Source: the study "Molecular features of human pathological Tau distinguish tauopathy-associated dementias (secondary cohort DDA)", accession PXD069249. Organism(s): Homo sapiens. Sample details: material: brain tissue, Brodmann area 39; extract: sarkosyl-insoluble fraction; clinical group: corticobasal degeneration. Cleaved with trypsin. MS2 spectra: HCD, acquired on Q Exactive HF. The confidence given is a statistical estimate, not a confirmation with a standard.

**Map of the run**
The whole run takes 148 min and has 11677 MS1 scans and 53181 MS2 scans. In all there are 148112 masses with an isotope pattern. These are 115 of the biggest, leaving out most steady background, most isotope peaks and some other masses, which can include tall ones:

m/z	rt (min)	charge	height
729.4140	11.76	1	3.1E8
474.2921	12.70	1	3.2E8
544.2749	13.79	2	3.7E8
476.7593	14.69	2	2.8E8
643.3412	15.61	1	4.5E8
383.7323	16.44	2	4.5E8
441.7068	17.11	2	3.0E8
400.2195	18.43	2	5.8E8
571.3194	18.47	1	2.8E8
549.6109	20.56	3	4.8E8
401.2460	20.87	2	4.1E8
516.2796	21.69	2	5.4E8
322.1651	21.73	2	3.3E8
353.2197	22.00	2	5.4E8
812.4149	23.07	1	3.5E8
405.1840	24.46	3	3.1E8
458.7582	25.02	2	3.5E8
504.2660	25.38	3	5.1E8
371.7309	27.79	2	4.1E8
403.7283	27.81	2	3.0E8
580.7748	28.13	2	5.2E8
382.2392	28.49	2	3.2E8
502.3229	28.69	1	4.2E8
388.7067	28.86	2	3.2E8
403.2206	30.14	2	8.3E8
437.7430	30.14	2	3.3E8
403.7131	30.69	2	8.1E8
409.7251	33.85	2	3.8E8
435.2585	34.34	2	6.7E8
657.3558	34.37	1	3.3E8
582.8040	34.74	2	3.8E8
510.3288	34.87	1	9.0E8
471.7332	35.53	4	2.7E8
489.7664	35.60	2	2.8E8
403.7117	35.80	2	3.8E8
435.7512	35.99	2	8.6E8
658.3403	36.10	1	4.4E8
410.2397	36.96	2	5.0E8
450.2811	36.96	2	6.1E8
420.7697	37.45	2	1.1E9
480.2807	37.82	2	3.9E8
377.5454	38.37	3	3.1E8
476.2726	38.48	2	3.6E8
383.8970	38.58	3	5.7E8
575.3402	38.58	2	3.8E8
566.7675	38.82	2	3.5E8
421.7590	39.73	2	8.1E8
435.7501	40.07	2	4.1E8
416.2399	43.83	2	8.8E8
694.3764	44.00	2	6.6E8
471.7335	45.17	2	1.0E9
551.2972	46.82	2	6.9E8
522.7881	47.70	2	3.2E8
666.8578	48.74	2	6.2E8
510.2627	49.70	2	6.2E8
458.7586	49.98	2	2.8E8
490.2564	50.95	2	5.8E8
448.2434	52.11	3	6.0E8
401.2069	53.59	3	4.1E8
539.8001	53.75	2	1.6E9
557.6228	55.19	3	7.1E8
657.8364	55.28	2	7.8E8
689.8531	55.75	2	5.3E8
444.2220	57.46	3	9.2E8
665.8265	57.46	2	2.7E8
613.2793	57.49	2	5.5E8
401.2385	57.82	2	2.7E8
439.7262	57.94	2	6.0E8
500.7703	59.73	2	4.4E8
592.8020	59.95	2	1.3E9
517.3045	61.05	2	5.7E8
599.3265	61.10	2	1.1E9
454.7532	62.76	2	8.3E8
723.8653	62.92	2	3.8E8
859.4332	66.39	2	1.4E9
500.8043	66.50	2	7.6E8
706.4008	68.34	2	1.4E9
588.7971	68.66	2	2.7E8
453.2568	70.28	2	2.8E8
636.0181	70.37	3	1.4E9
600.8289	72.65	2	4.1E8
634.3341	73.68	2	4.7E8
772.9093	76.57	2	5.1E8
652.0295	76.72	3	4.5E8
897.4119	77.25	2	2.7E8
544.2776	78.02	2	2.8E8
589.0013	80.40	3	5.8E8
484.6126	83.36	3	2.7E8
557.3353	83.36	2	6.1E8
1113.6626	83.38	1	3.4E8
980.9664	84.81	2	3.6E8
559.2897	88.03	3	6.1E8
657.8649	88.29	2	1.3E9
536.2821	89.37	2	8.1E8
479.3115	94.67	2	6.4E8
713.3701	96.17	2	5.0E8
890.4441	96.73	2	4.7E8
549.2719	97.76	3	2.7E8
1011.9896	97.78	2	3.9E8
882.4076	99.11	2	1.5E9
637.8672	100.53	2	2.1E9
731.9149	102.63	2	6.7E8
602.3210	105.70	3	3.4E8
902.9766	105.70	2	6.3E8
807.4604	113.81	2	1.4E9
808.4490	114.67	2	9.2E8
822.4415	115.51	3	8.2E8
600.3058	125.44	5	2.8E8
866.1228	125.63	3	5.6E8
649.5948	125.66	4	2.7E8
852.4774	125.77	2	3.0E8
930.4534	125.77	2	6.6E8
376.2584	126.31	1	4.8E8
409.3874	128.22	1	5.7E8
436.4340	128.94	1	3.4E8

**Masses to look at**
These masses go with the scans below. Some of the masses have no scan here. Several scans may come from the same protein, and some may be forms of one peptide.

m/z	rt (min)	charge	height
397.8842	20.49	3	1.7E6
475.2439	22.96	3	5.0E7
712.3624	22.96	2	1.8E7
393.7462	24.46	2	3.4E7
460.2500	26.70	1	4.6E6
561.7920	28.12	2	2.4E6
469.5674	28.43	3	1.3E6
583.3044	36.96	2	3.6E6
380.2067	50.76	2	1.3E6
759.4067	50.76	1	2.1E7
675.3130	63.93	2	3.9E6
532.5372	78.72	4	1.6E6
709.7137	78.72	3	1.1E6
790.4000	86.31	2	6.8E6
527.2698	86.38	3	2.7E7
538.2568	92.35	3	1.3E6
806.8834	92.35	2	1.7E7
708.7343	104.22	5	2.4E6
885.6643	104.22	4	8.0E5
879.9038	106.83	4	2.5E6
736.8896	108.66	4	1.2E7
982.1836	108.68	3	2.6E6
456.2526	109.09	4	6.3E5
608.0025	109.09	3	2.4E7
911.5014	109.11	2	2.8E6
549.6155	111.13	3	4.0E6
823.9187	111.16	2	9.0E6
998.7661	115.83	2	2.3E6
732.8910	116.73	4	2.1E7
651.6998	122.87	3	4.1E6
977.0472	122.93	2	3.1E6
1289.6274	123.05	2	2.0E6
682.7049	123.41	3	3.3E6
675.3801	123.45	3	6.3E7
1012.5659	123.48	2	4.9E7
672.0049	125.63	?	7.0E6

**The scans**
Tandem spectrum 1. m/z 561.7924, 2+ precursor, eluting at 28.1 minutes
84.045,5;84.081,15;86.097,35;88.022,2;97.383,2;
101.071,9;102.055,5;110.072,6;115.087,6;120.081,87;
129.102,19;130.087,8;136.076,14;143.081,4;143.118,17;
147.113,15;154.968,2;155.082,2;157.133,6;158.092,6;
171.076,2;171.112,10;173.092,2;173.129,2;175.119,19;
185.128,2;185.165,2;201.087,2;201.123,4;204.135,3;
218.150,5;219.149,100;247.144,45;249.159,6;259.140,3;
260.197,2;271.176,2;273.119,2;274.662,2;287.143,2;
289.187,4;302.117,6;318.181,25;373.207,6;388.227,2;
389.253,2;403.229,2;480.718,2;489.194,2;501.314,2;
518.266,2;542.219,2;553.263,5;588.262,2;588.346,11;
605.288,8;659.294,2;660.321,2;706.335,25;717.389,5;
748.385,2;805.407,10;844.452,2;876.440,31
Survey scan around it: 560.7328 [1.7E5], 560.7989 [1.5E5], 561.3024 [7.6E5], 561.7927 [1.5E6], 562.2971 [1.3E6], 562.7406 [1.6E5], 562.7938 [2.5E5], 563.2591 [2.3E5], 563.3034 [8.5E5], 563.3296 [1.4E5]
Annotated peaks: 147.113 is y1+; 218.150 is y2+; 289.187 is y3+; 403.229 is y4+; 605.288 is y6+; 706.335 is y7+; 805.407 is y8+; 876.440 is y9+; 247.144 is b2+; 318.181 is b3+; 129.102 is y1-H2O+; 130.087 is y1-NH3+; 201.123 is y2-NH3+; 271.176 is y3-H2O+; 588.262 is y6-NH3+; 219.149 is a2+; 115.087 is internal-AA-CO; 143.081 is internal-AA; 143.118 is internal-VA-CO; 171.112 is internal-VA; 84.081 is immonium K-NH3; 120.081 is immonium F
Interpretation: FVAVTSS(fo)NAAK 70%; else FVAVTS(fo)SNAAK 20%
The peaks do not settle the modification site.
Protein: Dihydropyrimidinase-related protein 5 (DPYSL5, Q9BPU6)

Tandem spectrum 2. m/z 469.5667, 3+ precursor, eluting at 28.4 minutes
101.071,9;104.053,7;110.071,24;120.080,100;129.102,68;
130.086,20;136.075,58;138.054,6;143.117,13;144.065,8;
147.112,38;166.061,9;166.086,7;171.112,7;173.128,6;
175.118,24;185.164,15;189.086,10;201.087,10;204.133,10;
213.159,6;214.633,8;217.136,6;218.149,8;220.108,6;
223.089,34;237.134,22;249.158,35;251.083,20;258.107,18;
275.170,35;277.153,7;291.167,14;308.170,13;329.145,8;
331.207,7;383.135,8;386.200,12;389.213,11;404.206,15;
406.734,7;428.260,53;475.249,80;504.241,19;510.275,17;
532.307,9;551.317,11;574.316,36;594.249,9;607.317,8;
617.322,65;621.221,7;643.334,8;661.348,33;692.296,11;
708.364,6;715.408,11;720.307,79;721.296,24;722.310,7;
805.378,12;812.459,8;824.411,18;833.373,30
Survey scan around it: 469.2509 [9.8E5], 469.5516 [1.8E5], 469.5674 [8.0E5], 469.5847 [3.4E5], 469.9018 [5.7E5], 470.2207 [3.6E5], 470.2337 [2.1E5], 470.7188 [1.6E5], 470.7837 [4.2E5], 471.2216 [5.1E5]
Annotated peaks: 147.112 is y1+; 218.149 is y2+; 275.170 is y3+; 475.249 is y5+; 574.316 is y6+; 237.134 is b2+; 308.170 is b3+; 833.373 is b8+; 129.102 is y1-H2O+; 130.086 is y1-NH3+; 386.200 is y4-H2O+; 805.378 is a8+; 258.107 is internal-AEG; 329.145 is internal-AEGA; 110.071 is immonium H
Interpretation: VHAEN(-nh3)GELVAEGAK 70%; else other 30%
Protein: Dihydropyrimidinase-related protein 5 (DPYSL5, Q9BPU6), if the peptide is right

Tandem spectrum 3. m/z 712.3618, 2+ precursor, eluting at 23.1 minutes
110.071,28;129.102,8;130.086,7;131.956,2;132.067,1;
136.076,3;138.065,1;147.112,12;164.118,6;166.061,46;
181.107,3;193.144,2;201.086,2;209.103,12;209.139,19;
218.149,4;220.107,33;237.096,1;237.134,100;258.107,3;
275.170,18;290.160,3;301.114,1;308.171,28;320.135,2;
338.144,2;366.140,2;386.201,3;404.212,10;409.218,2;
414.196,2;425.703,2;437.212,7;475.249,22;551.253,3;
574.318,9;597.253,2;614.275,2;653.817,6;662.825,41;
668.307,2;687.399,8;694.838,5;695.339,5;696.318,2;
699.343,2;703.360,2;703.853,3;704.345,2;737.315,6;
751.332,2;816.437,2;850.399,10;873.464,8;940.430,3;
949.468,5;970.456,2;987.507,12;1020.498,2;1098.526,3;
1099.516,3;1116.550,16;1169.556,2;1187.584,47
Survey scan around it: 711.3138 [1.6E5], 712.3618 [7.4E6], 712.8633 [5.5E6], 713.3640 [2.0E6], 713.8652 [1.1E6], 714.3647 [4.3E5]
Annotated peaks: 147.112 is y1+; 218.149 is y2+; 275.170 is y3+; 404.212 is y4+; 475.249 is y5+; 574.318 is y6+; 687.399 is y7+; 816.437 is y8+; 873.464 is y9+; 987.507 is y10+; 1116.550 is y11+; 1187.584 is y12+; 662.825 is y13++; 237.134 is b2+; 308.171 is b3+; 437.212 is b4+; 551.253 is b5+; 737.315 is b7+; 850.399 is b8+; 425.703 is b8++; 949.468 is b9+; 1020.498 is b10+; 129.102 is y1-H2O+; 130.086 is y1-NH3+; 386.201 is y4-H2O+; 1099.516 is y11-NH3+; 653.817 is y13-H2O++; 290.160 is b3-H2O+; 209.139 is a2+; 409.218 is a4+; 703.360 is precursor-H2O++; 181.107 is internal-HA-CO; 201.086 is internal-AE; 209.103 is internal-HA; 258.107 is internal-AEG; 301.114 is internal-ENG; 320.135 is internal-HAE-H2O; 338.144 is internal-HAE; 414.196 is internal-NGEL; 110.071 is immonium H
Interpretation: VHAENGELVAEGAK 99%
Protein: Dihydropyrimidinase-related protein 5 (DPYSL5, Q9BPU6)

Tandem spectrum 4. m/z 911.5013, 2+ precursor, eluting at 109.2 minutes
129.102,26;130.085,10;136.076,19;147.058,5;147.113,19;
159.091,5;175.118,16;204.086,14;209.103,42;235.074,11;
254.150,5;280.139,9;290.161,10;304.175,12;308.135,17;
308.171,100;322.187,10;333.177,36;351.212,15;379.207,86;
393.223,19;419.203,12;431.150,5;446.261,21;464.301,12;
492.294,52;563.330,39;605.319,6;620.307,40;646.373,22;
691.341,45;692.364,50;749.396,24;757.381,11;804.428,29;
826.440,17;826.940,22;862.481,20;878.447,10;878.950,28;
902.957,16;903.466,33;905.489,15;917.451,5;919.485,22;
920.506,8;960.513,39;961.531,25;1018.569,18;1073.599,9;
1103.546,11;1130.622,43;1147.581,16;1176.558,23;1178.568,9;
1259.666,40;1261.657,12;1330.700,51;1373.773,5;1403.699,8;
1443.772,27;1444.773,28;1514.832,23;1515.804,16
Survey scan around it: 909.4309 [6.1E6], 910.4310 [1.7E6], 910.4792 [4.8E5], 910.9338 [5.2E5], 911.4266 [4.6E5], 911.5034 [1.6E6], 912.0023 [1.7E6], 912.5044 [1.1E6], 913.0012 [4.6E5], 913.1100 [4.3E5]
Annotated peaks: 147.113 is y1+; 333.177 is y3+; 446.261 is y4+; 620.307 is y5+; 691.341 is y6+; 804.428 is y7+; 960.513 is y9+; 1073.599 is y10+; 1130.622 is y11+; 1259.666 is y12+; 1330.700 is y13+; 1443.772 is y14+; 1514.832 is y15+; 826.440 is y16++; 308.171 is b3+; 379.207 is b4+; 492.294 is b5+; 563.330 is b6+; 692.364 is b7+; 749.396 is b8+; 862.481 is b9+; 919.485 is b10+; 1018.569 is b11+; 129.102 is y1-H2O+; 130.085 is y1-NH3+; 290.161 is b3-H2O+; 351.212 is a4+; 464.301 is a5+; 209.103 is internal-AH; 280.139 is internal-AHA; 322.187 is internal-HAL; 393.223 is internal-AHAL; 826.940 is y16++ 13C; 1444.773 is y14+ 13C
Interpretation: VAHALAEGLGVIAC(pam)IGEK 99%
Protein: Triosephosphate isomerase (TPI1, P60174)

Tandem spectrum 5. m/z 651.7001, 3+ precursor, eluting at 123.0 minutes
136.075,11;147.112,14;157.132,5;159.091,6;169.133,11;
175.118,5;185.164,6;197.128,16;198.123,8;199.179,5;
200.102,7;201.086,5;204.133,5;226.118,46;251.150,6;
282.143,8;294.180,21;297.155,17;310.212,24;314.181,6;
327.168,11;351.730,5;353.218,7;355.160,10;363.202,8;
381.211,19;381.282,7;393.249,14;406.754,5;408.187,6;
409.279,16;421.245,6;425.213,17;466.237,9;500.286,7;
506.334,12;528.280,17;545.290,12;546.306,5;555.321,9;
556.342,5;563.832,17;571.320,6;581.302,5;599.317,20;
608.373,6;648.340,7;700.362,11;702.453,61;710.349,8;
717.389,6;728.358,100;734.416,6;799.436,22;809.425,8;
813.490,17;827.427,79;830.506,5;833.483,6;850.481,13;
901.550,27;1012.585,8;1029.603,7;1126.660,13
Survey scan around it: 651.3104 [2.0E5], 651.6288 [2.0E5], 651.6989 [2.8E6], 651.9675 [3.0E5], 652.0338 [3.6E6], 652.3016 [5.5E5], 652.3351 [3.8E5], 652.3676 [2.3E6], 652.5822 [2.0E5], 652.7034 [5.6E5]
Annotated peaks: 147.112 is y1+; 294.180 is y2+; 393.249 is y3+; 197.128 is y3++; 506.334 is y4+; 702.453 is y6+; 351.730 is y6++; 830.506 is y7+; 901.550 is y8+; 1029.603 is y9+; 1126.660 is y10+; 563.832 is y10++; 282.143 is b3+; 381.211 is b4+; 528.280 is b5+; 599.317 is b6+; 728.358 is b7+; 827.427 is b8+; 813.490 is y7-NH3+; 1012.585 is y9-NH3+; 555.321 is y10-NH3++; 363.202 is b4-H2O+; 581.302 is b6-H2O+; 710.349 is b7-H2O+; 353.218 is a4+; 500.286 is a5+; 571.320 is a6+; 700.362 is a7+; 799.436 is a8+; 198.123 is internal-PQ-CO; 200.102 is internal-QA; 201.086 is internal-AE; 226.118 is internal-PQ; 297.155 is internal-PQA; 310.212 is internal-PVL; 409.279 is internal-PVLV; 425.213 is internal-PQAQ
Interpretation: PPSVFAEVPQAQPVLVFK 99%
Protein: Aspartate aminotransferase, cytoplasmic (GOT1, P17174)

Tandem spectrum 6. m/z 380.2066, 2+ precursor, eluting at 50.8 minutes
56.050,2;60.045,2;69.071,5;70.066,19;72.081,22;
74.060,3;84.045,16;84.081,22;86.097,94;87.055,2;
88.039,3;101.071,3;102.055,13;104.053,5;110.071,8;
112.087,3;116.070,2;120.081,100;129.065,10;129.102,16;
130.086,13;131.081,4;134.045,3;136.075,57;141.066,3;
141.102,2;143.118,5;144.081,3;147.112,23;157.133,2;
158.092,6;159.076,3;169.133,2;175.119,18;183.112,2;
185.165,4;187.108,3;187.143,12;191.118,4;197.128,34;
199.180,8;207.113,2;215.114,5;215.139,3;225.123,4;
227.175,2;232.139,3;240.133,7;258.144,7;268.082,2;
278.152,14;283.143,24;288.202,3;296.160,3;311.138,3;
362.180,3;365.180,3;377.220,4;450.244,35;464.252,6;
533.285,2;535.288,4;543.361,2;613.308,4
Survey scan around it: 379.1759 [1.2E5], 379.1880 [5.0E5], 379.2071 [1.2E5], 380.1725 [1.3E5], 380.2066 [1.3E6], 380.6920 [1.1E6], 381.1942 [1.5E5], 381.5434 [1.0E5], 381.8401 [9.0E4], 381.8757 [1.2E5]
Annotated peaks: 147.112 is y1+; 278.152 is y2+; 377.220 is y3+; 464.252 is y4+; 535.288 is y5+; 225.123 is b2+; 296.160 is b3+; 129.102 is y1-H2O+; 130.086 is y1-NH3+; 207.113 is b2-H2O+; 365.180 is b4-H2O+; 84.045 is a1+; 197.128 is a2+; 240.133 is internal-ASV-H2O; 258.144 is internal-ASV; 60.045 is immonium S; 72.081 is immonium V; 84.081 is immonium K-NH3; 86.097 is immonium L/I; 101.071 is immonium Q; 104.053 is immonium M
Interpretation: (pyro)-QIASVMK 99%
Protein: Aspartate aminotransferase, cytoplasmic (GOT1, P17174)

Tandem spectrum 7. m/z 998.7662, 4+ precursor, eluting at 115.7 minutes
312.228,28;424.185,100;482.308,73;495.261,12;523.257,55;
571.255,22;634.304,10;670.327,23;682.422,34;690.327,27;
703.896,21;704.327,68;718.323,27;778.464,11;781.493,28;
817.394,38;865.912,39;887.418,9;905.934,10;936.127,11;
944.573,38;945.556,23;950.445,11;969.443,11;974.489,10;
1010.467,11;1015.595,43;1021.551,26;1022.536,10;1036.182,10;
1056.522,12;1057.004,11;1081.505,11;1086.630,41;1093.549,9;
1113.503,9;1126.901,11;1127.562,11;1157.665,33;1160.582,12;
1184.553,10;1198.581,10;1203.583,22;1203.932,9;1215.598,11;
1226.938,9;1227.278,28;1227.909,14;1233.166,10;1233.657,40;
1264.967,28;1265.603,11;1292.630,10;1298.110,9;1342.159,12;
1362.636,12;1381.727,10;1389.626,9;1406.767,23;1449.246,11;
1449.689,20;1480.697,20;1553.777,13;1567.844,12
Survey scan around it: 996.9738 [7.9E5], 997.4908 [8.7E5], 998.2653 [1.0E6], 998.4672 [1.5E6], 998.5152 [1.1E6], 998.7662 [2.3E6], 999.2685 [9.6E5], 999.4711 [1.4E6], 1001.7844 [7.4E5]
Annotated peaks: 482.308 is y4+; 682.422 is y6+; 781.493 is y7+; 1015.595 is y9+; 1086.630 is y10+; 1157.665 is y11+; 1567.844 is y14+; 974.489 is y17++; 1226.938 is y33+++; 312.228 is b3+; 1203.583 is b22-NH3++; 1227.278 is y33+++ 13C
Interpretation: VVLAETTTAHATLTGLHYYHQDWSHAAAYVTVPPLR isolated at M+2 80%; else VVLAETTTAHATLTGLHYYHQ(deam)DWSHAAAYVTVPPLR isolated at M+1 10%
Either deamidation, or the instrument picked a heavier isotope.
Protein: Dihydropyrimidinase-related protein 5 (DPYSL5, Q9BPU6)

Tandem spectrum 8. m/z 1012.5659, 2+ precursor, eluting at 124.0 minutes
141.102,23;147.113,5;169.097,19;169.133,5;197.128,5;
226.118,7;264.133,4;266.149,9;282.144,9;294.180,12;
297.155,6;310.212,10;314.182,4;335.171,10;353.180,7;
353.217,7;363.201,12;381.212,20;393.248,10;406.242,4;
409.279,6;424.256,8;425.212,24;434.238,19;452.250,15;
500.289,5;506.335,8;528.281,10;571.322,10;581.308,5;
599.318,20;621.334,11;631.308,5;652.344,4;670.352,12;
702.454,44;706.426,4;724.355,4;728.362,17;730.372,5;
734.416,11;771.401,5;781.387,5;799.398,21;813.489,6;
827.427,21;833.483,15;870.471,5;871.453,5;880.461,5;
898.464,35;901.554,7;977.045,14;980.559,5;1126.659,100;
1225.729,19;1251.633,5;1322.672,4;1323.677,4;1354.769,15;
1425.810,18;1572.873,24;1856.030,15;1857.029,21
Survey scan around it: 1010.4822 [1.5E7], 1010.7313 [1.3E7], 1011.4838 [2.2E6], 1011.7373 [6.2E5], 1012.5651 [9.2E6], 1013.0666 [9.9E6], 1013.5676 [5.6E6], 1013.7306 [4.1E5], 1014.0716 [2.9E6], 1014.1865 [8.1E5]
Relative to scan 5, this peptide measures about 71.04 Da heavier. The peaks in common include scan 5's y1+, y2+, y3+, y4+, y6+, y8+ and y10+. Shifted by that mass: that scan's b3+ to 353.180 (b4+ here), b4+ to 452.250 (b5+ here), b5+ to 599.318 (b6+ here), b6+ to 670.352 (b7+ here), b7+ to 799.398 (b8+ here).
Annotated peaks: 147.113 is y1+; 294.180 is y2+; 393.248 is y3+; 506.335 is y4+; 702.454 is y6+; 901.554 is y8+; 1126.659 is y10+; 1225.729 is y11+; 1354.769 is y12+; 1425.810 is y13+; 1572.873 is y14+; 1856.030 is y17+; 977.045 is y18++; 169.097 is b2+; 266.149 is b3+; 353.180 is b4+; 452.250 is b5+; 599.318 is b6+; 670.352 is b7+; 799.398 is b8+; 898.464 is b9+; 1322.672 is b13+; 813.489 is y7-NH3+; 335.171 is b4-H2O+; 434.238 is b5-H2O+; 581.308 is b6-H2O+; 652.344 is b7-H2O+; 781.387 is b8-H2O+; 880.461 is b9-H2O+; 141.102 is a2+; 424.256 is a5+; 571.322 is a6+; 771.401 is a8+; 870.471 is a9+; 169.133 is internal-VP-CO; 197.128 is internal-VP; 226.118 is internal-PQ; 264.133 is internal-PPS-H2O; 282.144 is internal-PPS; 297.155 is internal-PQA; 310.212 is internal-PVL; 381.212 is internal-PPSV; 409.279 is internal-PVLV; 425.212 is internal-PQAQ; 528.281 is internal-PPSVF; 621.334 is internal-PQAQPV; 631.308 is internal-PSVFAE; 1323.677 is b13+ 13C; 1857.029 is y17+ 13C
Interpretation: APPSVFAEVPQAQPVLVFK 99%
Protein: Aspartate aminotransferase, cytoplasmic (GOT1, P17174)

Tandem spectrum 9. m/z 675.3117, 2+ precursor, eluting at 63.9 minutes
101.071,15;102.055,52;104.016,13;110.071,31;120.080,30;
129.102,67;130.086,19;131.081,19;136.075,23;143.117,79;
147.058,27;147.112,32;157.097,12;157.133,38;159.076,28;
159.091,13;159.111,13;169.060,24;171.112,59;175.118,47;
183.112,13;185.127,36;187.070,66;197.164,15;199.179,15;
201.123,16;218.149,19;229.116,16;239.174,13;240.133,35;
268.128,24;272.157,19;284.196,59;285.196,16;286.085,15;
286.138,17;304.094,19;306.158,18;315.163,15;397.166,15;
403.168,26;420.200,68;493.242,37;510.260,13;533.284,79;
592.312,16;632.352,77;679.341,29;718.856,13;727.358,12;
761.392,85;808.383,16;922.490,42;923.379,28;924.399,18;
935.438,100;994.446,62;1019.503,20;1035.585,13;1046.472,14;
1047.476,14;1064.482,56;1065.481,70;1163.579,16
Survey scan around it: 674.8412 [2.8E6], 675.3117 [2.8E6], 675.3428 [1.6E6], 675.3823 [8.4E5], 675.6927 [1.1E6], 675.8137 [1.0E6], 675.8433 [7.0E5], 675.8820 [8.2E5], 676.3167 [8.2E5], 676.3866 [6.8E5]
Annotated peaks: 175.118 is y1+; 306.158 is y2+; 420.200 is y3+; 533.284 is y4+; 632.352 is y5+; 761.392 is y6+; 935.438 is y7+; 1064.482 is y8+; 187.070 is b2+; 286.138 is b3+; 1046.472 is y8-H2O+; 169.060 is b2-H2O+; 268.128 is b3-H2O+; 397.166 is b4-H2O+; 102.055 is a1+; 159.076 is a2+; 129.102 is internal-GV-CO; 157.097 is internal-GV; 201.123 is internal-VE-CO; 229.116 is internal-VE; 286.085 is internal-EC(pam)-H2O; 304.094 is internal-EC(pam); 1047.476 is y8-H2O+ 13C
Interpretation: EGVEC(pam)EVINMR 99%
Protein: Pyruvate dehydrogenase E1 component subunit beta, mitochondrial (PDHB, P11177)
Further peaks fit a co-eluting peptide: GILAADESVGSMAK [z=2] - 147.112 is y1+; 171.112 is b2+; 218.149 is y2+; 284.196 is b3+; 493.242 is y5+; 592.312 is y6+; 679.341 is y7+; 808.383 is y8+; 994.446 is y10+; 1065.481 is y11+

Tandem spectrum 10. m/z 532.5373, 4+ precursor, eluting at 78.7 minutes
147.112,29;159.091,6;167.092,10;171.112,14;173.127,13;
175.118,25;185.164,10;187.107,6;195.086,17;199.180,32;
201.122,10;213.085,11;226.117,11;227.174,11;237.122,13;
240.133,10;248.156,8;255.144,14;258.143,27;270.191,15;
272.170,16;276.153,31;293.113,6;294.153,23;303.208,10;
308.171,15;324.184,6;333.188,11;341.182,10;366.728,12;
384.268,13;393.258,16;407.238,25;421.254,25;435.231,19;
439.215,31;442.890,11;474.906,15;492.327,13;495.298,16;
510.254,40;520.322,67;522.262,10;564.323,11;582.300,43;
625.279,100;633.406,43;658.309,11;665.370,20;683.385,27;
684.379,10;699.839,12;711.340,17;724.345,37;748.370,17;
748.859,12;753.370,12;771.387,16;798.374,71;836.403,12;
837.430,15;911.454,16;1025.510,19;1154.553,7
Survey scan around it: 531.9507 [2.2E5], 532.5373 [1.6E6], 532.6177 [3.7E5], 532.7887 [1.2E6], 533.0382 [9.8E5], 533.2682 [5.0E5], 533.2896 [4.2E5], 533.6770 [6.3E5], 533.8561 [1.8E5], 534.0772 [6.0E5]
Annotated peaks: 147.112 is y1+; 276.153 is y2+; 439.215 is y3+; 510.254 is y4+; 625.279 is y5+; 724.345 is y6+; 837.430 is y7+; 1025.510 is y9+; 1154.553 is y10+; 227.174 is b2+; 421.254 is b4+; 520.322 is b5+; 633.406 is b6+; 258.143 is y2-H2O+; 199.180 is a2+; 393.258 is a4+; 492.327 is a5+; 167.092 is internal-GH-CO; 171.112 is internal-IG; 173.127 is internal-SL-CO; 195.086 is internal-GH; 201.122 is internal-SL; 213.085 is internal-PD; 293.113 is internal-YE; 294.153 is internal-GHV; 308.171 is internal-IGH; 341.182 is internal-PDK; 407.238 is internal-IGHV
Interpretation: IIGHVLPDKETSLVDAYEK 99%
Protein: Dihydropyrimidinase-related protein 5 (DPYSL5, Q9BPU6)

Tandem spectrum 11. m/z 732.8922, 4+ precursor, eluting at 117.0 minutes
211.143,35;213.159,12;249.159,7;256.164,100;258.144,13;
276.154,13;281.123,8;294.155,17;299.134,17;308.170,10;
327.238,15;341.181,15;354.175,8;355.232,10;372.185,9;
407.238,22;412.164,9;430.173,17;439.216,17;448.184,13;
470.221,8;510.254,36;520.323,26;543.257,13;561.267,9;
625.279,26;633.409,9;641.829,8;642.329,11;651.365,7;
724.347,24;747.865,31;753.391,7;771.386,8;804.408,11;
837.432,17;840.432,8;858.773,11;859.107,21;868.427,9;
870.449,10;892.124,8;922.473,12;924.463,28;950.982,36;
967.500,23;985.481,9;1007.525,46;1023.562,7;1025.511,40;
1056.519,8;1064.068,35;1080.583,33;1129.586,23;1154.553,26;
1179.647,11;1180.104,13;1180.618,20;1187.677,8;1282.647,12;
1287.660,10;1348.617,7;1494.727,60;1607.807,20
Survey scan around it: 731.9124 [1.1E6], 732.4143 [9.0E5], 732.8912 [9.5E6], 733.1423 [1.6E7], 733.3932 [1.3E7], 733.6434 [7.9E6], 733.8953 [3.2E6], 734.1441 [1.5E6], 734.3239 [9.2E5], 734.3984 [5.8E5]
Relative to scan 10, the neutral mass is about 801.42 Da heavier. Shared peaks include scan 10's y2+, y3+, y4+, y5+, y6+, y7+, y9+ and y10+.
Annotated peaks: 276.154 is y2+; 439.216 is y3+; 510.254 is y4+; 625.279 is y5+; 724.347 is y6+; 837.432 is y7+; 924.463 is y8+; 1025.511 is y9+; 1154.553 is y10+; 1282.647 is y11+; 641.829 is y11++; 1494.727 is y13+; 747.865 is y13++; 1607.807 is y14+; 804.408 is y14++; 922.473 is y16++; 950.982 is y17++; 1007.525 is y18++; 1064.068 is y19++; 1129.586 is y20++; 753.391 is y20+++; 1180.104 is y21++; 1287.660 is y24++; 858.773 is y24+++; 256.164 is b3+; 355.232 is b4+; 258.144 is y2-H2O+; 327.238 is a4+; 211.143 is internal-LP; 213.159 is internal-LV; 294.155 is internal-GHV; 308.170 is internal-IGH; 341.181 is internal-PDK; 407.238 is internal-IGHV; 470.221 is internal-PDKE; 642.329 is y11++ 13C; 859.107 is y24+++ 13C
Interpretation: AALVGGTTMIIGHVLPDKETSLVDAYEK 99%
Protein: Dihydropyrimidinase-related protein 5 (DPYSL5, Q9BPU6)

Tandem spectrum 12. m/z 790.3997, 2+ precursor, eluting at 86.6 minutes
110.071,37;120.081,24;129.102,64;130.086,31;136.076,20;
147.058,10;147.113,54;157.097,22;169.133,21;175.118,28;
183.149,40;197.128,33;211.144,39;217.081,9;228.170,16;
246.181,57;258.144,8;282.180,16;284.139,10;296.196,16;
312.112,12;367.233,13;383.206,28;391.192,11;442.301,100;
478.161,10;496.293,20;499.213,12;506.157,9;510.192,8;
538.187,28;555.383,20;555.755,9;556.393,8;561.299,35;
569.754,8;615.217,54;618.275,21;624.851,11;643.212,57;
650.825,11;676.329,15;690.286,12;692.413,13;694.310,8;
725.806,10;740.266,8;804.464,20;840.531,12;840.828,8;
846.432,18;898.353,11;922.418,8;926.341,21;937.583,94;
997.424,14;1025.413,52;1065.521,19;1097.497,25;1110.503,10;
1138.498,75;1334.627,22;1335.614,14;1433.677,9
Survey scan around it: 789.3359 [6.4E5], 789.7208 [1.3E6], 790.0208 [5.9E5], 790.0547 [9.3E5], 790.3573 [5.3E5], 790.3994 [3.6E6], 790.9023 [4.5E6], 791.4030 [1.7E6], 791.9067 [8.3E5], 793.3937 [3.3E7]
Annotated peaks: 147.113 is y1+; 246.181 is y2+; 442.301 is y4+; 555.383 is y5+; 840.531 is y7+; 937.583 is y8+; 624.851 is y10++; 217.081 is b2+; 506.157 is b4+; 643.212 is b5+; 740.266 is b6+; 926.341 is b7+; 1025.413 is b8+; 1138.498 is b9+; 569.754 is b9++; 618.275 is b10++; 1334.627 is b11+; 1433.677 is b12+; 129.102 is y1-H2O+; 130.086 is y1-NH3+; 228.170 is y2-H2O+; 478.161 is a4+; 615.217 is a5+; 898.353 is a7+; 997.424 is a8+; 1110.503 is a9+; 169.133 is internal-PV-CO; 183.149 is internal-LP-CO; 197.128 is internal-PV; 211.144 is internal-LP; 284.139 is internal-PW; 296.196 is internal-PVV; 312.112 is internal-C(pam)H; 383.206 is internal-PWV; 496.293 is internal-PWVL; 692.413 is internal-PWVLPV; 110.071 is immonium H
Interpretation: TDDC(pam)HPWVLPVVK 99%
Protein: Aspartate aminotransferase, cytoplasmic (GOT1, P17174)

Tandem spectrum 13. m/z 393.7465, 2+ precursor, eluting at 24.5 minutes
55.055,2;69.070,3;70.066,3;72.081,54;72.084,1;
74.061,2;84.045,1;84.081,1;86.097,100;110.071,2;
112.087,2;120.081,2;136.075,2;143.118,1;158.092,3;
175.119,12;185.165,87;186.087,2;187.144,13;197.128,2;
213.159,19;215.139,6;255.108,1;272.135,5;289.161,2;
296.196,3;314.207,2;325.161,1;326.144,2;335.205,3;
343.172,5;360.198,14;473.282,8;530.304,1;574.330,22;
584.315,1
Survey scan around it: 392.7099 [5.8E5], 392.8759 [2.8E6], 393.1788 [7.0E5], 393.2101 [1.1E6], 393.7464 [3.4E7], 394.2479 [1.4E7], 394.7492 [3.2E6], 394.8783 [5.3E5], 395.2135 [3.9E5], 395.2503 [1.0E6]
Annotated peaks: 175.119 is y1+; 289.161 is y2+; 360.198 is y3+; 473.282 is y4+; 574.330 is y5+; 213.159 is b2+; 314.207 is b3+; 158.092 is y1-NH3+; 272.135 is y2-NH3+; 343.172 is y3-NH3+; 335.205 is y6-H2O++; 296.196 is b3-H2O+; 185.165 is a2+; 186.087 is internal-AN; 187.144 is internal-IT-CO; 197.128 is internal-IT-H2O; 215.139 is internal-IT; 72.081 is immonium V; 74.061 is immonium T; 86.097 is immonium L/I; 112.087 is immonium R-NH3
Interpretation: VITIANR 99%
Protein: Dihydropyrimidinase-related protein 5 (DPYSL5, Q9BPU6)

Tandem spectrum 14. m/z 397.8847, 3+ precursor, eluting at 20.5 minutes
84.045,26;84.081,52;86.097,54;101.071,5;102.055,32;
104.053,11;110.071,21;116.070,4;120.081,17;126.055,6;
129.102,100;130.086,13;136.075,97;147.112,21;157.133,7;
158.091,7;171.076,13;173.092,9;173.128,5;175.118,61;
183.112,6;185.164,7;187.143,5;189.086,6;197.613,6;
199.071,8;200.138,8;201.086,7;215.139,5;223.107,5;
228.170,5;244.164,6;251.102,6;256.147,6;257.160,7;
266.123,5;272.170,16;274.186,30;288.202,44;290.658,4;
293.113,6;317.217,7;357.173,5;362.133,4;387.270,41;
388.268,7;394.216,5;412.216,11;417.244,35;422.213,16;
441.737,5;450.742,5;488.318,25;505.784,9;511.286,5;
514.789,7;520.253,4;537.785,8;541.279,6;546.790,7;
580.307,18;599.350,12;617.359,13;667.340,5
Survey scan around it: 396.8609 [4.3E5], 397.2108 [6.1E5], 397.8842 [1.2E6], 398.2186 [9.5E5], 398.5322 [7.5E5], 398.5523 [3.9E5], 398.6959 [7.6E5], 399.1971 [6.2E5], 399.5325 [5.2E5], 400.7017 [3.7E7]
Annotated peaks: 175.118 is y1+; 274.186 is y2+; 387.270 is y3+; 488.318 is y4+; 617.359 is y5+; 546.790 is y9++; 228.170 is b2+; 158.091 is y1-NH3+; 257.160 is y2-NH3+; 599.350 is y5-H2O+; 514.789 is y9-CH4SO++; 537.785 is y9-H2O++; 511.286 is b5-CH4SO+; 84.045 is immonium E-H2O; 84.081 is immonium K-NH3; 86.097 is immonium L/I; 102.055 is immonium E; 104.053 is immonium M
Interpretation: VKAEM(ox)ETLVR 99%
Protein: Dihydropyrimidinase-related protein 5 (DPYSL5, Q9BPU6)

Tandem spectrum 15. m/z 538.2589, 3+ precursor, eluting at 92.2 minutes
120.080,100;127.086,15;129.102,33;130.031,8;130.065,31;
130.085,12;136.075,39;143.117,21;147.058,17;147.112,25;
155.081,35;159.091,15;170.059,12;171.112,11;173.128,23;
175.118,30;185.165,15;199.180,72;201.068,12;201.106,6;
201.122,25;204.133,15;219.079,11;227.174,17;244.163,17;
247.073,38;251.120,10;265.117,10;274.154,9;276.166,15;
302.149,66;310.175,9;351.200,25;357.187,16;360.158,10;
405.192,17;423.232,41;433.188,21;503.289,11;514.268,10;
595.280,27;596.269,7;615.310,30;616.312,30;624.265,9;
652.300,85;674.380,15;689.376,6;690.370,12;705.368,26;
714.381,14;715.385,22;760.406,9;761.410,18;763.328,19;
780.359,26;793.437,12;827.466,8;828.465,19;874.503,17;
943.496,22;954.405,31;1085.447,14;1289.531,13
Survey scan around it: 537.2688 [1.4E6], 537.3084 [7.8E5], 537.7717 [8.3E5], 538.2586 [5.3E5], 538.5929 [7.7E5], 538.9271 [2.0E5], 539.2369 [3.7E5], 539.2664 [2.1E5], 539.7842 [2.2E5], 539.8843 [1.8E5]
Annotated peaks: 175.118 is y1+; 276.166 is y2+; 423.232 is y3+; 595.280 is y5+; 652.300 is y6+; 780.359 is y7+; 954.405 is y8+; 1085.447 is y9+; 1289.531 is y11+; 227.174 is b2+; 763.328 is y7-NH3+; 199.180 is a2+; 302.149 is internal-PGF; 433.188 is internal-PGFM; 120.080 is immonium F
Interpretation: IIPGFMC(pam)QGGDFTR 99%
Protein: Peptidyl-prolyl cis-trans isomerase A (PPIA, P62937) (or a close relative)

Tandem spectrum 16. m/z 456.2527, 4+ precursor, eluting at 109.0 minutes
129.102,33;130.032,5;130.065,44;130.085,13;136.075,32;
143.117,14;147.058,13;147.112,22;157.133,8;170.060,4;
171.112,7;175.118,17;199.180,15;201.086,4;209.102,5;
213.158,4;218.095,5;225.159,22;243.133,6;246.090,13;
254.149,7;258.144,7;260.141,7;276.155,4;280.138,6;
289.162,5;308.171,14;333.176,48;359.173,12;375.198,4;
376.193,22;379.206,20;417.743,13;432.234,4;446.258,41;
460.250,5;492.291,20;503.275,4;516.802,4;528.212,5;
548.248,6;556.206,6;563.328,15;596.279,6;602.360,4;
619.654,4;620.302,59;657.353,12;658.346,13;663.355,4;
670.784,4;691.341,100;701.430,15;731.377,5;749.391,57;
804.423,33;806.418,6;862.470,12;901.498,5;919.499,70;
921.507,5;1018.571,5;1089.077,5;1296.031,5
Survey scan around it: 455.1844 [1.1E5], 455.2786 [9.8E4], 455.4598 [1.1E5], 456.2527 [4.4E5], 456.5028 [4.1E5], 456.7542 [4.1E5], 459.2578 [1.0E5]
Same neutral mass as scan 4, in a different charge state and at about the same time. Recurring here: scan 4's b10+, b11+, y1+, y3+, y4+, y5+, y6+ and y7+.
Annotated peaks: 147.112 is y1+; 276.155 is y2+; 333.176 is y3+; 446.258 is y4+; 620.302 is y5+; 691.341 is y6+; 804.423 is y7+; 171.112 is b2+; 308.171 is b3+; 379.206 is b4+; 492.291 is b5+; 563.328 is b6+; 749.391 is b8+; 375.198 is b8++; 862.470 is b9+; 919.499 is b10+; 460.250 is b10++; 1018.571 is b11+; 129.102 is y1-H2O+; 130.085 is y1-NH3+; 258.144 is y2-H2O+; 731.377 is b8-H2O+; 901.498 is b10-H2O+; 143.117 is a2+; 201.086 is internal-AE; 209.102 is internal-AH; 213.158 is internal-VI; 218.095 is internal-AC(pam)-CO; 246.090 is internal-AC(pam); 280.138 is internal-AHA; 359.173 is internal-IAC(pam)
Interpretation: VAHALAEGLGVIAC(pam)IGEK 99%
Protein: Triosephosphate isomerase (TPI1, P60174)

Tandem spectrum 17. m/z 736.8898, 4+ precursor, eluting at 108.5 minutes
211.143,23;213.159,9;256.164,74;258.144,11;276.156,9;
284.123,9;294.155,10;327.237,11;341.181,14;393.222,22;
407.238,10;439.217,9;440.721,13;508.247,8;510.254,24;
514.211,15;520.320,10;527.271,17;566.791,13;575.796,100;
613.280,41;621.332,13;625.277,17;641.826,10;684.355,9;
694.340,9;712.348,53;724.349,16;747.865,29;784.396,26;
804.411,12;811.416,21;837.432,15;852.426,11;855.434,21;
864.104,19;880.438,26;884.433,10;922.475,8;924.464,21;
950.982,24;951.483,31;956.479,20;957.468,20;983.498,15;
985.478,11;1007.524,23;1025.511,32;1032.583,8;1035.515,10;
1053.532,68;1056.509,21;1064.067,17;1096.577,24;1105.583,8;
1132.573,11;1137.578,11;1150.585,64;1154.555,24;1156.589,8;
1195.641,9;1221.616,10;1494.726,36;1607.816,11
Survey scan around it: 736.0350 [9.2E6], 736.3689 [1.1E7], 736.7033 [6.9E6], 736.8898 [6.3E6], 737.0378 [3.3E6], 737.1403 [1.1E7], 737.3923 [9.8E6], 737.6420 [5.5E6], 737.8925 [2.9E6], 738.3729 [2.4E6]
Relative to scan 11, the neutral mass is about 15.99 Da heavier. Shared peaks include scan 11's y13+, y13++, y14+, y14++, y16++, y17++, y18++ and y19++. Moved by the same mass, divided by the ion's charge: that scan's y20++ to 1137.578, y24+++ to 864.104.
Annotated peaks: 276.156 is y2+; 439.217 is y3+; 510.254 is y4+; 625.277 is y5+; 724.349 is y6+; 837.432 is y7+; 924.464 is y8+; 1025.511 is y9+; 1154.555 is y10+; 641.826 is y11++; 1494.726 is y13+; 747.865 is y13++; 1607.816 is y14+; 804.411 is y14++; 922.475 is y16++; 950.982 is y17++; 1007.524 is y18++; 1064.067 is y19++; 1137.578 is y20++; 864.104 is y24+++; 256.164 is b3+; 258.144 is y2-H2O+; 1105.583 is y20-CH4SO++; 294.155 is internal-GHV; 341.181 is internal-PDK; 407.238 is internal-IGHV; 951.483 is y17++ 13C
Interpretation: AALVGGTTM(ox)IIGHVLPDKETSLVDAYEK 99%
Protein: Dihydropyrimidinase-related protein 5 (DPYSL5, Q9BPU6)
Further peaks fit a co-eluting peptide: VPADTEVVC(pam)APPTAYIDFAR [z=3] - 393.222 is y3+; 508.247 is y4+; 613.280 is b6+; 621.332 is y5+; 712.348 is b7+; 784.396 is y6+; 811.416 is b8+; 855.434 is y7+; 956.479 is y8+; 1053.532 is y9+; 1150.585 is y10+; 1221.616 is y11+

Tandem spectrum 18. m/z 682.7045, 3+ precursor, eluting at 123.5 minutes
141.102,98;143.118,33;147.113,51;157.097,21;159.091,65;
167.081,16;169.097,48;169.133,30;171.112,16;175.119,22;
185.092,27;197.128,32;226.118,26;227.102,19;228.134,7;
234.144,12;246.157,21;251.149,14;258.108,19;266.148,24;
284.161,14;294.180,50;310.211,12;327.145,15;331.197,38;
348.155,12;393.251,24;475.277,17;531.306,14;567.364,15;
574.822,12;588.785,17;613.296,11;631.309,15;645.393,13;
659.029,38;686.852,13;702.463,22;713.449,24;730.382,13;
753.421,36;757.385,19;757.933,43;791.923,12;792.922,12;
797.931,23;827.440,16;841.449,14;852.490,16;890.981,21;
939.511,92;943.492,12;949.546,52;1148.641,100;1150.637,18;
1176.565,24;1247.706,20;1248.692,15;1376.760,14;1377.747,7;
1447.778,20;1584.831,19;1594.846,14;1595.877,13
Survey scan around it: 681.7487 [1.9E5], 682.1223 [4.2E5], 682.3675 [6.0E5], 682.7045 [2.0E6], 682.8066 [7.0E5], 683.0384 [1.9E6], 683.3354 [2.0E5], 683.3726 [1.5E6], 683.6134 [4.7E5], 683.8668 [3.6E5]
Annotated peaks: none
Interpretation: unidentified

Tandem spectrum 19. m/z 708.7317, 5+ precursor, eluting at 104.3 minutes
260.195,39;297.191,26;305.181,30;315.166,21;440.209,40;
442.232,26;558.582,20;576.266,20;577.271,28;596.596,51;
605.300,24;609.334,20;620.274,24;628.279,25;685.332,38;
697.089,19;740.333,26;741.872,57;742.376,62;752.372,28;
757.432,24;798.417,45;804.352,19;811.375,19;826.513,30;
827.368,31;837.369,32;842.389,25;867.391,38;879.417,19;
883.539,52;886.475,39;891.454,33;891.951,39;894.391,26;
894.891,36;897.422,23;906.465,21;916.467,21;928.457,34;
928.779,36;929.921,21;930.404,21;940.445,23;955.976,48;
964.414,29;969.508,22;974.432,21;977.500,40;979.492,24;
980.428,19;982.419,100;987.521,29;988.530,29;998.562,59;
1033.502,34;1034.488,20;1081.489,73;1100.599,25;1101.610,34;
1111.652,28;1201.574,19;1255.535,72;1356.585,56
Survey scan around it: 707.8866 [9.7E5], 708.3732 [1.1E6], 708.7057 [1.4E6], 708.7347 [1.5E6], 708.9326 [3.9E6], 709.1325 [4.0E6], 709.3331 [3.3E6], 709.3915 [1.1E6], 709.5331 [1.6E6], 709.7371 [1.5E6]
Annotated peaks: 305.181 is y3+; 442.232 is y4+; 605.300 is y5+; 752.372 is y6+; 867.391 is y7+; 982.419 is y8+; 1081.489 is y9+; 1255.535 is y10+; 628.279 is y10++; 1356.585 is y11+; 964.414 is y8-H2O+; 440.209 is internal-PGGID
Interpretation: LVIPGGIDTSTHFHQTFM(ox)NATC(pam)VDDFYHGTK 90%
Protein: Dihydropyrimidinase-related protein 5 (DPYSL5, Q9BPU6)

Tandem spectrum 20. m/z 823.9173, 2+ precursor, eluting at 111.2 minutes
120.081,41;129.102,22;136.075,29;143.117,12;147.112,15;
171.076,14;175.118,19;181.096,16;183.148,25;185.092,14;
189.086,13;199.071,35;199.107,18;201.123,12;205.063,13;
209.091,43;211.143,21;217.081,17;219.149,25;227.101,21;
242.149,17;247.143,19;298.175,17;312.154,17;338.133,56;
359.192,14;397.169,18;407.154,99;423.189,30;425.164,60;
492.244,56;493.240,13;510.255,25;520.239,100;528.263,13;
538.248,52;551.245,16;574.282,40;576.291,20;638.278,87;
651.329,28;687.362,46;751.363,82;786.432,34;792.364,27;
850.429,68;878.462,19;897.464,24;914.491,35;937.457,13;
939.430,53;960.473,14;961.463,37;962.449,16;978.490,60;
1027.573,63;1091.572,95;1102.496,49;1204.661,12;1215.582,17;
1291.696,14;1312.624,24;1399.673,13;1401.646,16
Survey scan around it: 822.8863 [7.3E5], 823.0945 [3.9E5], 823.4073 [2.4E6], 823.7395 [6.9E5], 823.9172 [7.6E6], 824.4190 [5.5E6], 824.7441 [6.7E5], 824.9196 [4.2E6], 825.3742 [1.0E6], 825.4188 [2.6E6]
Annotated peaks: 147.112 is y1+; 423.189 is y3+; 551.245 is y4+; 638.278 is y5+; 751.363 is y6+; 850.429 is y7+; 978.490 is y8+; 1091.572 is y9+; 1204.661 is y10+; 1291.696 is y11+; 227.101 is b2+; 129.102 is y1-H2O+; 359.192 is y3-CH4SO+; 574.282 is y5-CH4SO+; 687.362 is y6-CH4SO+; 786.432 is y7-CH4SO+; 914.491 is y8-CH4SO+; 960.473 is y8-H2O+; 961.463 is y8-NH3+; 1027.573 is y9-CH4SO+; 209.091 is b2-H2O+; 338.133 is b3-H2O+; 425.164 is b4-H2O+; 538.248 is b5-H2O+; 651.329 is b6-H2O+; 878.462 is b8-H2O+; 199.107 is a2+; 189.086 is internal-ES-CO; 199.071 is internal-ES-H2O; 201.123 is internal-SI; 217.081 is internal-ES; 242.149 is internal-LQ
Interpretation: EPESILQVLSQM(ox)EK 99%
Protein: Aspartate aminotransferase, cytoplasmic (GOT1, P17174)

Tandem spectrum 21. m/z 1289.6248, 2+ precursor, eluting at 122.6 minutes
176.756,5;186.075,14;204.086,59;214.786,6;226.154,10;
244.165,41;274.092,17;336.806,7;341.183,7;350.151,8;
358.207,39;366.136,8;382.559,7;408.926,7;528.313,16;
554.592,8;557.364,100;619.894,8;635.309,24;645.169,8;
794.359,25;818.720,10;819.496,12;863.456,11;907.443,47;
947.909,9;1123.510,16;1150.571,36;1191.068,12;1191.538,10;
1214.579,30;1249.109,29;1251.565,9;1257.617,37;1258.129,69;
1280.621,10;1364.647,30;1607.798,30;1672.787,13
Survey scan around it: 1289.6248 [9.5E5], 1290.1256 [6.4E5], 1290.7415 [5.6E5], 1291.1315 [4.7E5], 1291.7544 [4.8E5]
Annotated peaks: 244.165 is y2+; 358.207 is y3+; 528.313 is y5+; 863.456 is y8+; 1214.579 is y11+; 794.359 is b7+; 907.443 is b8+; 1123.510 is b10+; 1251.565 is b11+; 1364.647 is b12+; 226.154 is y2-H2O+; 341.183 is y3-NH3+; 1607.798 is y15-CH4SO+; 1257.617 is precursor-CH4SO++; 1280.621 is precursor-H2O++; 1258.129 is precursor-CH4SO++ 13C
Interpretation: TPGTWNHITDQIGM(ox)FSFTGLNPK 90%
Protein: Aspartate aminotransferase, cytoplasmic (GOT1, P17174)

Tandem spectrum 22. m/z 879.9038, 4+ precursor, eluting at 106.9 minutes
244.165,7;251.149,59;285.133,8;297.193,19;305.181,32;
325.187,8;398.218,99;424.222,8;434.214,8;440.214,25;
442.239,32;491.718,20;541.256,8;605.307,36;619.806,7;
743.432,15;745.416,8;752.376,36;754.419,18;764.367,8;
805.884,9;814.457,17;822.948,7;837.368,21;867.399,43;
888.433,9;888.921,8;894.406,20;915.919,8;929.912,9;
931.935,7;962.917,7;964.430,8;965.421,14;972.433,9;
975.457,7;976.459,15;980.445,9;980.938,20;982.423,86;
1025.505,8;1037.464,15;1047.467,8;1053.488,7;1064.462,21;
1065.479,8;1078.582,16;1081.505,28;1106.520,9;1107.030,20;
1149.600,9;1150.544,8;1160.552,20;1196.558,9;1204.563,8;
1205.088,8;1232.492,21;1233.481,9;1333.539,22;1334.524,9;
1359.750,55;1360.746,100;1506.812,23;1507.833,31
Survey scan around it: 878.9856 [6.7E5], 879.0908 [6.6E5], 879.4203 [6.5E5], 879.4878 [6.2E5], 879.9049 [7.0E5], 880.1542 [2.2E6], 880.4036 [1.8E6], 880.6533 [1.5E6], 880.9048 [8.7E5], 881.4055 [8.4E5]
Annotated peaks: 305.181 is y3+; 442.239 is y4+; 605.307 is y5+; 752.376 is y6+; 867.399 is y7+; 982.423 is y8+; 491.718 is y8++; 1081.505 is y9+; 541.256 is y9++; 1232.492 is y10+; 1333.539 is y11+; 1064.462 is y28+++; 424.222 is y4-H2O+; 964.430 is y8-H2O+; 325.187 is internal-IPGG; 440.214 is internal-PGGID
Interpretation: LVIPGGIDTSTHFHQTFM(ox)NATC(triox)VDDFYHGTK 25%; else LVIP(ox)GGIDTSTHFHQTFMNATC(triox)VDDFYHGTK 15%; else other 60%
The peaks do not settle the modification site.
Protein: Dihydropyrimidinase-related protein 5 (DPYSL5, Q9BPU6), if the peptide is right

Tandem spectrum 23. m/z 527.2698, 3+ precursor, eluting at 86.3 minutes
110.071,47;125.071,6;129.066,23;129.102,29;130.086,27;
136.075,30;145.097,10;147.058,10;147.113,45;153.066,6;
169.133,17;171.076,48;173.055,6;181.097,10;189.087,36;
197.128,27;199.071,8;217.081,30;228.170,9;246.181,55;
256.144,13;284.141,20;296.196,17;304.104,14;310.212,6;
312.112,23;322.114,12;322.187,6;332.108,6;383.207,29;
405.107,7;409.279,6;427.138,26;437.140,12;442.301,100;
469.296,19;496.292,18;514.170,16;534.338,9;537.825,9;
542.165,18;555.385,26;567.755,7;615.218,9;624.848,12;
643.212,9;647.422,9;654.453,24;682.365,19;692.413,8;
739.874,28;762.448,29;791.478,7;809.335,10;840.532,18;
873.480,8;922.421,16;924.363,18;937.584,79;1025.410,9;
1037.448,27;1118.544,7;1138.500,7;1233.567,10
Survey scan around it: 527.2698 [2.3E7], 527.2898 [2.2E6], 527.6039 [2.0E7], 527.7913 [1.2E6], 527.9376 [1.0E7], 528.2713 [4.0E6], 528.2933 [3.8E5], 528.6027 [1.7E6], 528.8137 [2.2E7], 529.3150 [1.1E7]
The same neutral mass as scan 12, in a different charge state and at about the same time. The peaks in common include scan 12's b9+, y1+, y2+, y4+, y5+, y7+, y8+ and y10++.
Annotated peaks: 147.113 is y1+; 246.181 is y2+; 442.301 is y4+; 555.385 is y5+; 654.453 is y6+; 840.532 is y7+; 937.584 is y8+; 469.296 is y8++; 537.825 is y9++; 624.848 is y10++; 682.365 is y11++; 739.874 is y12++; 217.081 is b2+; 332.108 is b3+; 643.212 is b5+; 322.114 is b5++; 1025.410 is b8+; 1138.500 is b9+; 129.102 is y1-H2O+; 130.086 is y1-NH3+; 228.170 is y2-H2O+; 199.071 is b2-H2O+; 189.087 is a2+; 615.218 is a5+; 169.133 is internal-PV-CO; 197.128 is internal-PV; 256.144 is internal-PW-CO; 284.141 is internal-PW; 296.196 is internal-PVV; 310.212 is internal-VLP; 312.112 is internal-C(pam)H; 383.207 is internal-PWV; 405.107 is internal-DDC(pam); 409.279 is internal-VLPV; 427.138 is internal-DC(pam)H; 496.292 is internal-PWVL; 542.165 is internal-DDC(pam)H; 692.413 is internal-PWVLPV; 110.071 is immonium H
Interpretation: TDDC(pam)HPWVLPVVK 99%
Protein: Aspartate aminotransferase, cytoplasmic (GOT1, P17174)

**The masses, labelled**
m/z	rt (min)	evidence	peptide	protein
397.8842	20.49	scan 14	VKAEM(ox)ETLVR	DPYSL5
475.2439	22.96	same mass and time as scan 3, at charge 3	VHAENGELVAEGAK	DPYSL5
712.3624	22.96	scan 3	VHAENGELVAEGAK	DPYSL5
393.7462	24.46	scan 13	VITIANR	DPYSL5
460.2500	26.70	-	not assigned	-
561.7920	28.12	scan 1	FVAVTSS(fo)NAAK (site uncertain)	DPYSL5
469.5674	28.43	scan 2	VHAEN(-nh3)GELVAEGAK (uncertain)	DPYSL5, if the peptide is right
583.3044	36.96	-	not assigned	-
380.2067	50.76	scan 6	(pyro)-QIASVMK	GOT1
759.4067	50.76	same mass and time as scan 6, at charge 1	(pyro)-QIASVMK	GOT1
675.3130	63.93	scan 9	EGVEC(pam)EVINMR	PDHB
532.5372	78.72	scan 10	IIGHVLPDKETSLVDAYEK	DPYSL5
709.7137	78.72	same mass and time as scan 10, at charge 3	IIGHVLPDKETSLVDAYEK	DPYSL5
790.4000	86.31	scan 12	TDDC(pam)HPWVLPVVK	GOT1
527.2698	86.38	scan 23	TDDC(pam)HPWVLPVVK	GOT1
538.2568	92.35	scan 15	IIPGFMC(pam)QGGDFTR	PPIA (or a close relative)
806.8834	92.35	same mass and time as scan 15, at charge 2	IIPGFMC(pam)QGGDFTR	PPIA (or a close relative)
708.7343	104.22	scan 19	LVIPGGIDTSTHFHQTFM(ox)NATC(pam)VDDFYHGTK	DPYSL5
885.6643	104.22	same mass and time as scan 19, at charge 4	LVIPGGIDTSTHFHQTFM(ox)NATC(pam)VDDFYHGTK	DPYSL5
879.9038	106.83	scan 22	LVIPGGIDTSTHFHQTFM(ox)NATC(triox)VDDFYHGTK (only a guess)	DPYSL5, if the peptide is right
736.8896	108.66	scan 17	AALVGGTTM(ox)IIGHVLPDKETSLVDAYEK	DPYSL5
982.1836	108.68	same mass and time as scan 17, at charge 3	AALVGGTTM(ox)IIGHVLPDKETSLVDAYEK	DPYSL5
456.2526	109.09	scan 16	VAHALAEGLGVIAC(pam)IGEK	TPI1
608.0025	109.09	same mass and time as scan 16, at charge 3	VAHALAEGLGVIAC(pam)IGEK	TPI1
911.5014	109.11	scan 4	VAHALAEGLGVIAC(pam)IGEK	TPI1
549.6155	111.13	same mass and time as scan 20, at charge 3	EPESILQVLSQM(ox)EK	GOT1
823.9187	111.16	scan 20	EPESILQVLSQM(ox)EK	GOT1
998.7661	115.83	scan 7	VVLAETTTAHATLTGLHYYHQDWSHAAAYVTVPPLR isolated at M+2 (uncertain)	DPYSL5
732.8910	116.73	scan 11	AALVGGTTMIIGHVLPDKETSLVDAYEK	DPYSL5
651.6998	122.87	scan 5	PPSVFAEVPQAQPVLVFK	GOT1
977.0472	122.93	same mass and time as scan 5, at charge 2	PPSVFAEVPQAQPVLVFK	GOT1
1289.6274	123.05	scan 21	TPGTWNHITDQIGM(ox)FSFTGLNPK	GOT1
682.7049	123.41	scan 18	not assigned	-
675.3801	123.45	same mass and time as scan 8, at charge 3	APPSVFAEVPQAQPVLVFK	GOT1
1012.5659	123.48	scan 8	APPSVFAEVPQAQPVLVFK	GOT1
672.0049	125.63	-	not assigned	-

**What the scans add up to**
- Scans 1, 3, 7, 10, 11, 13, 14, 17 and 19: 8 peptides of Dihydropyrimidinase-related protein 5 (DPYSL5, Q9BPU6). These scans cover residues 57-115, 141-150, 190-203, 232-238, 266-301 and 373-383 of its 564 residues. Scans 2 and 22 may belong here too.
- Scans 5, 6, 8, 12, 20, 21 and 23: 6 peptides of Aspartate aminotransferase, cytoplasmic (GOT1, P17174). These scans cover residues 2-20, 43-55, 208-214, 277-290 and 347-369 of its 413 residues.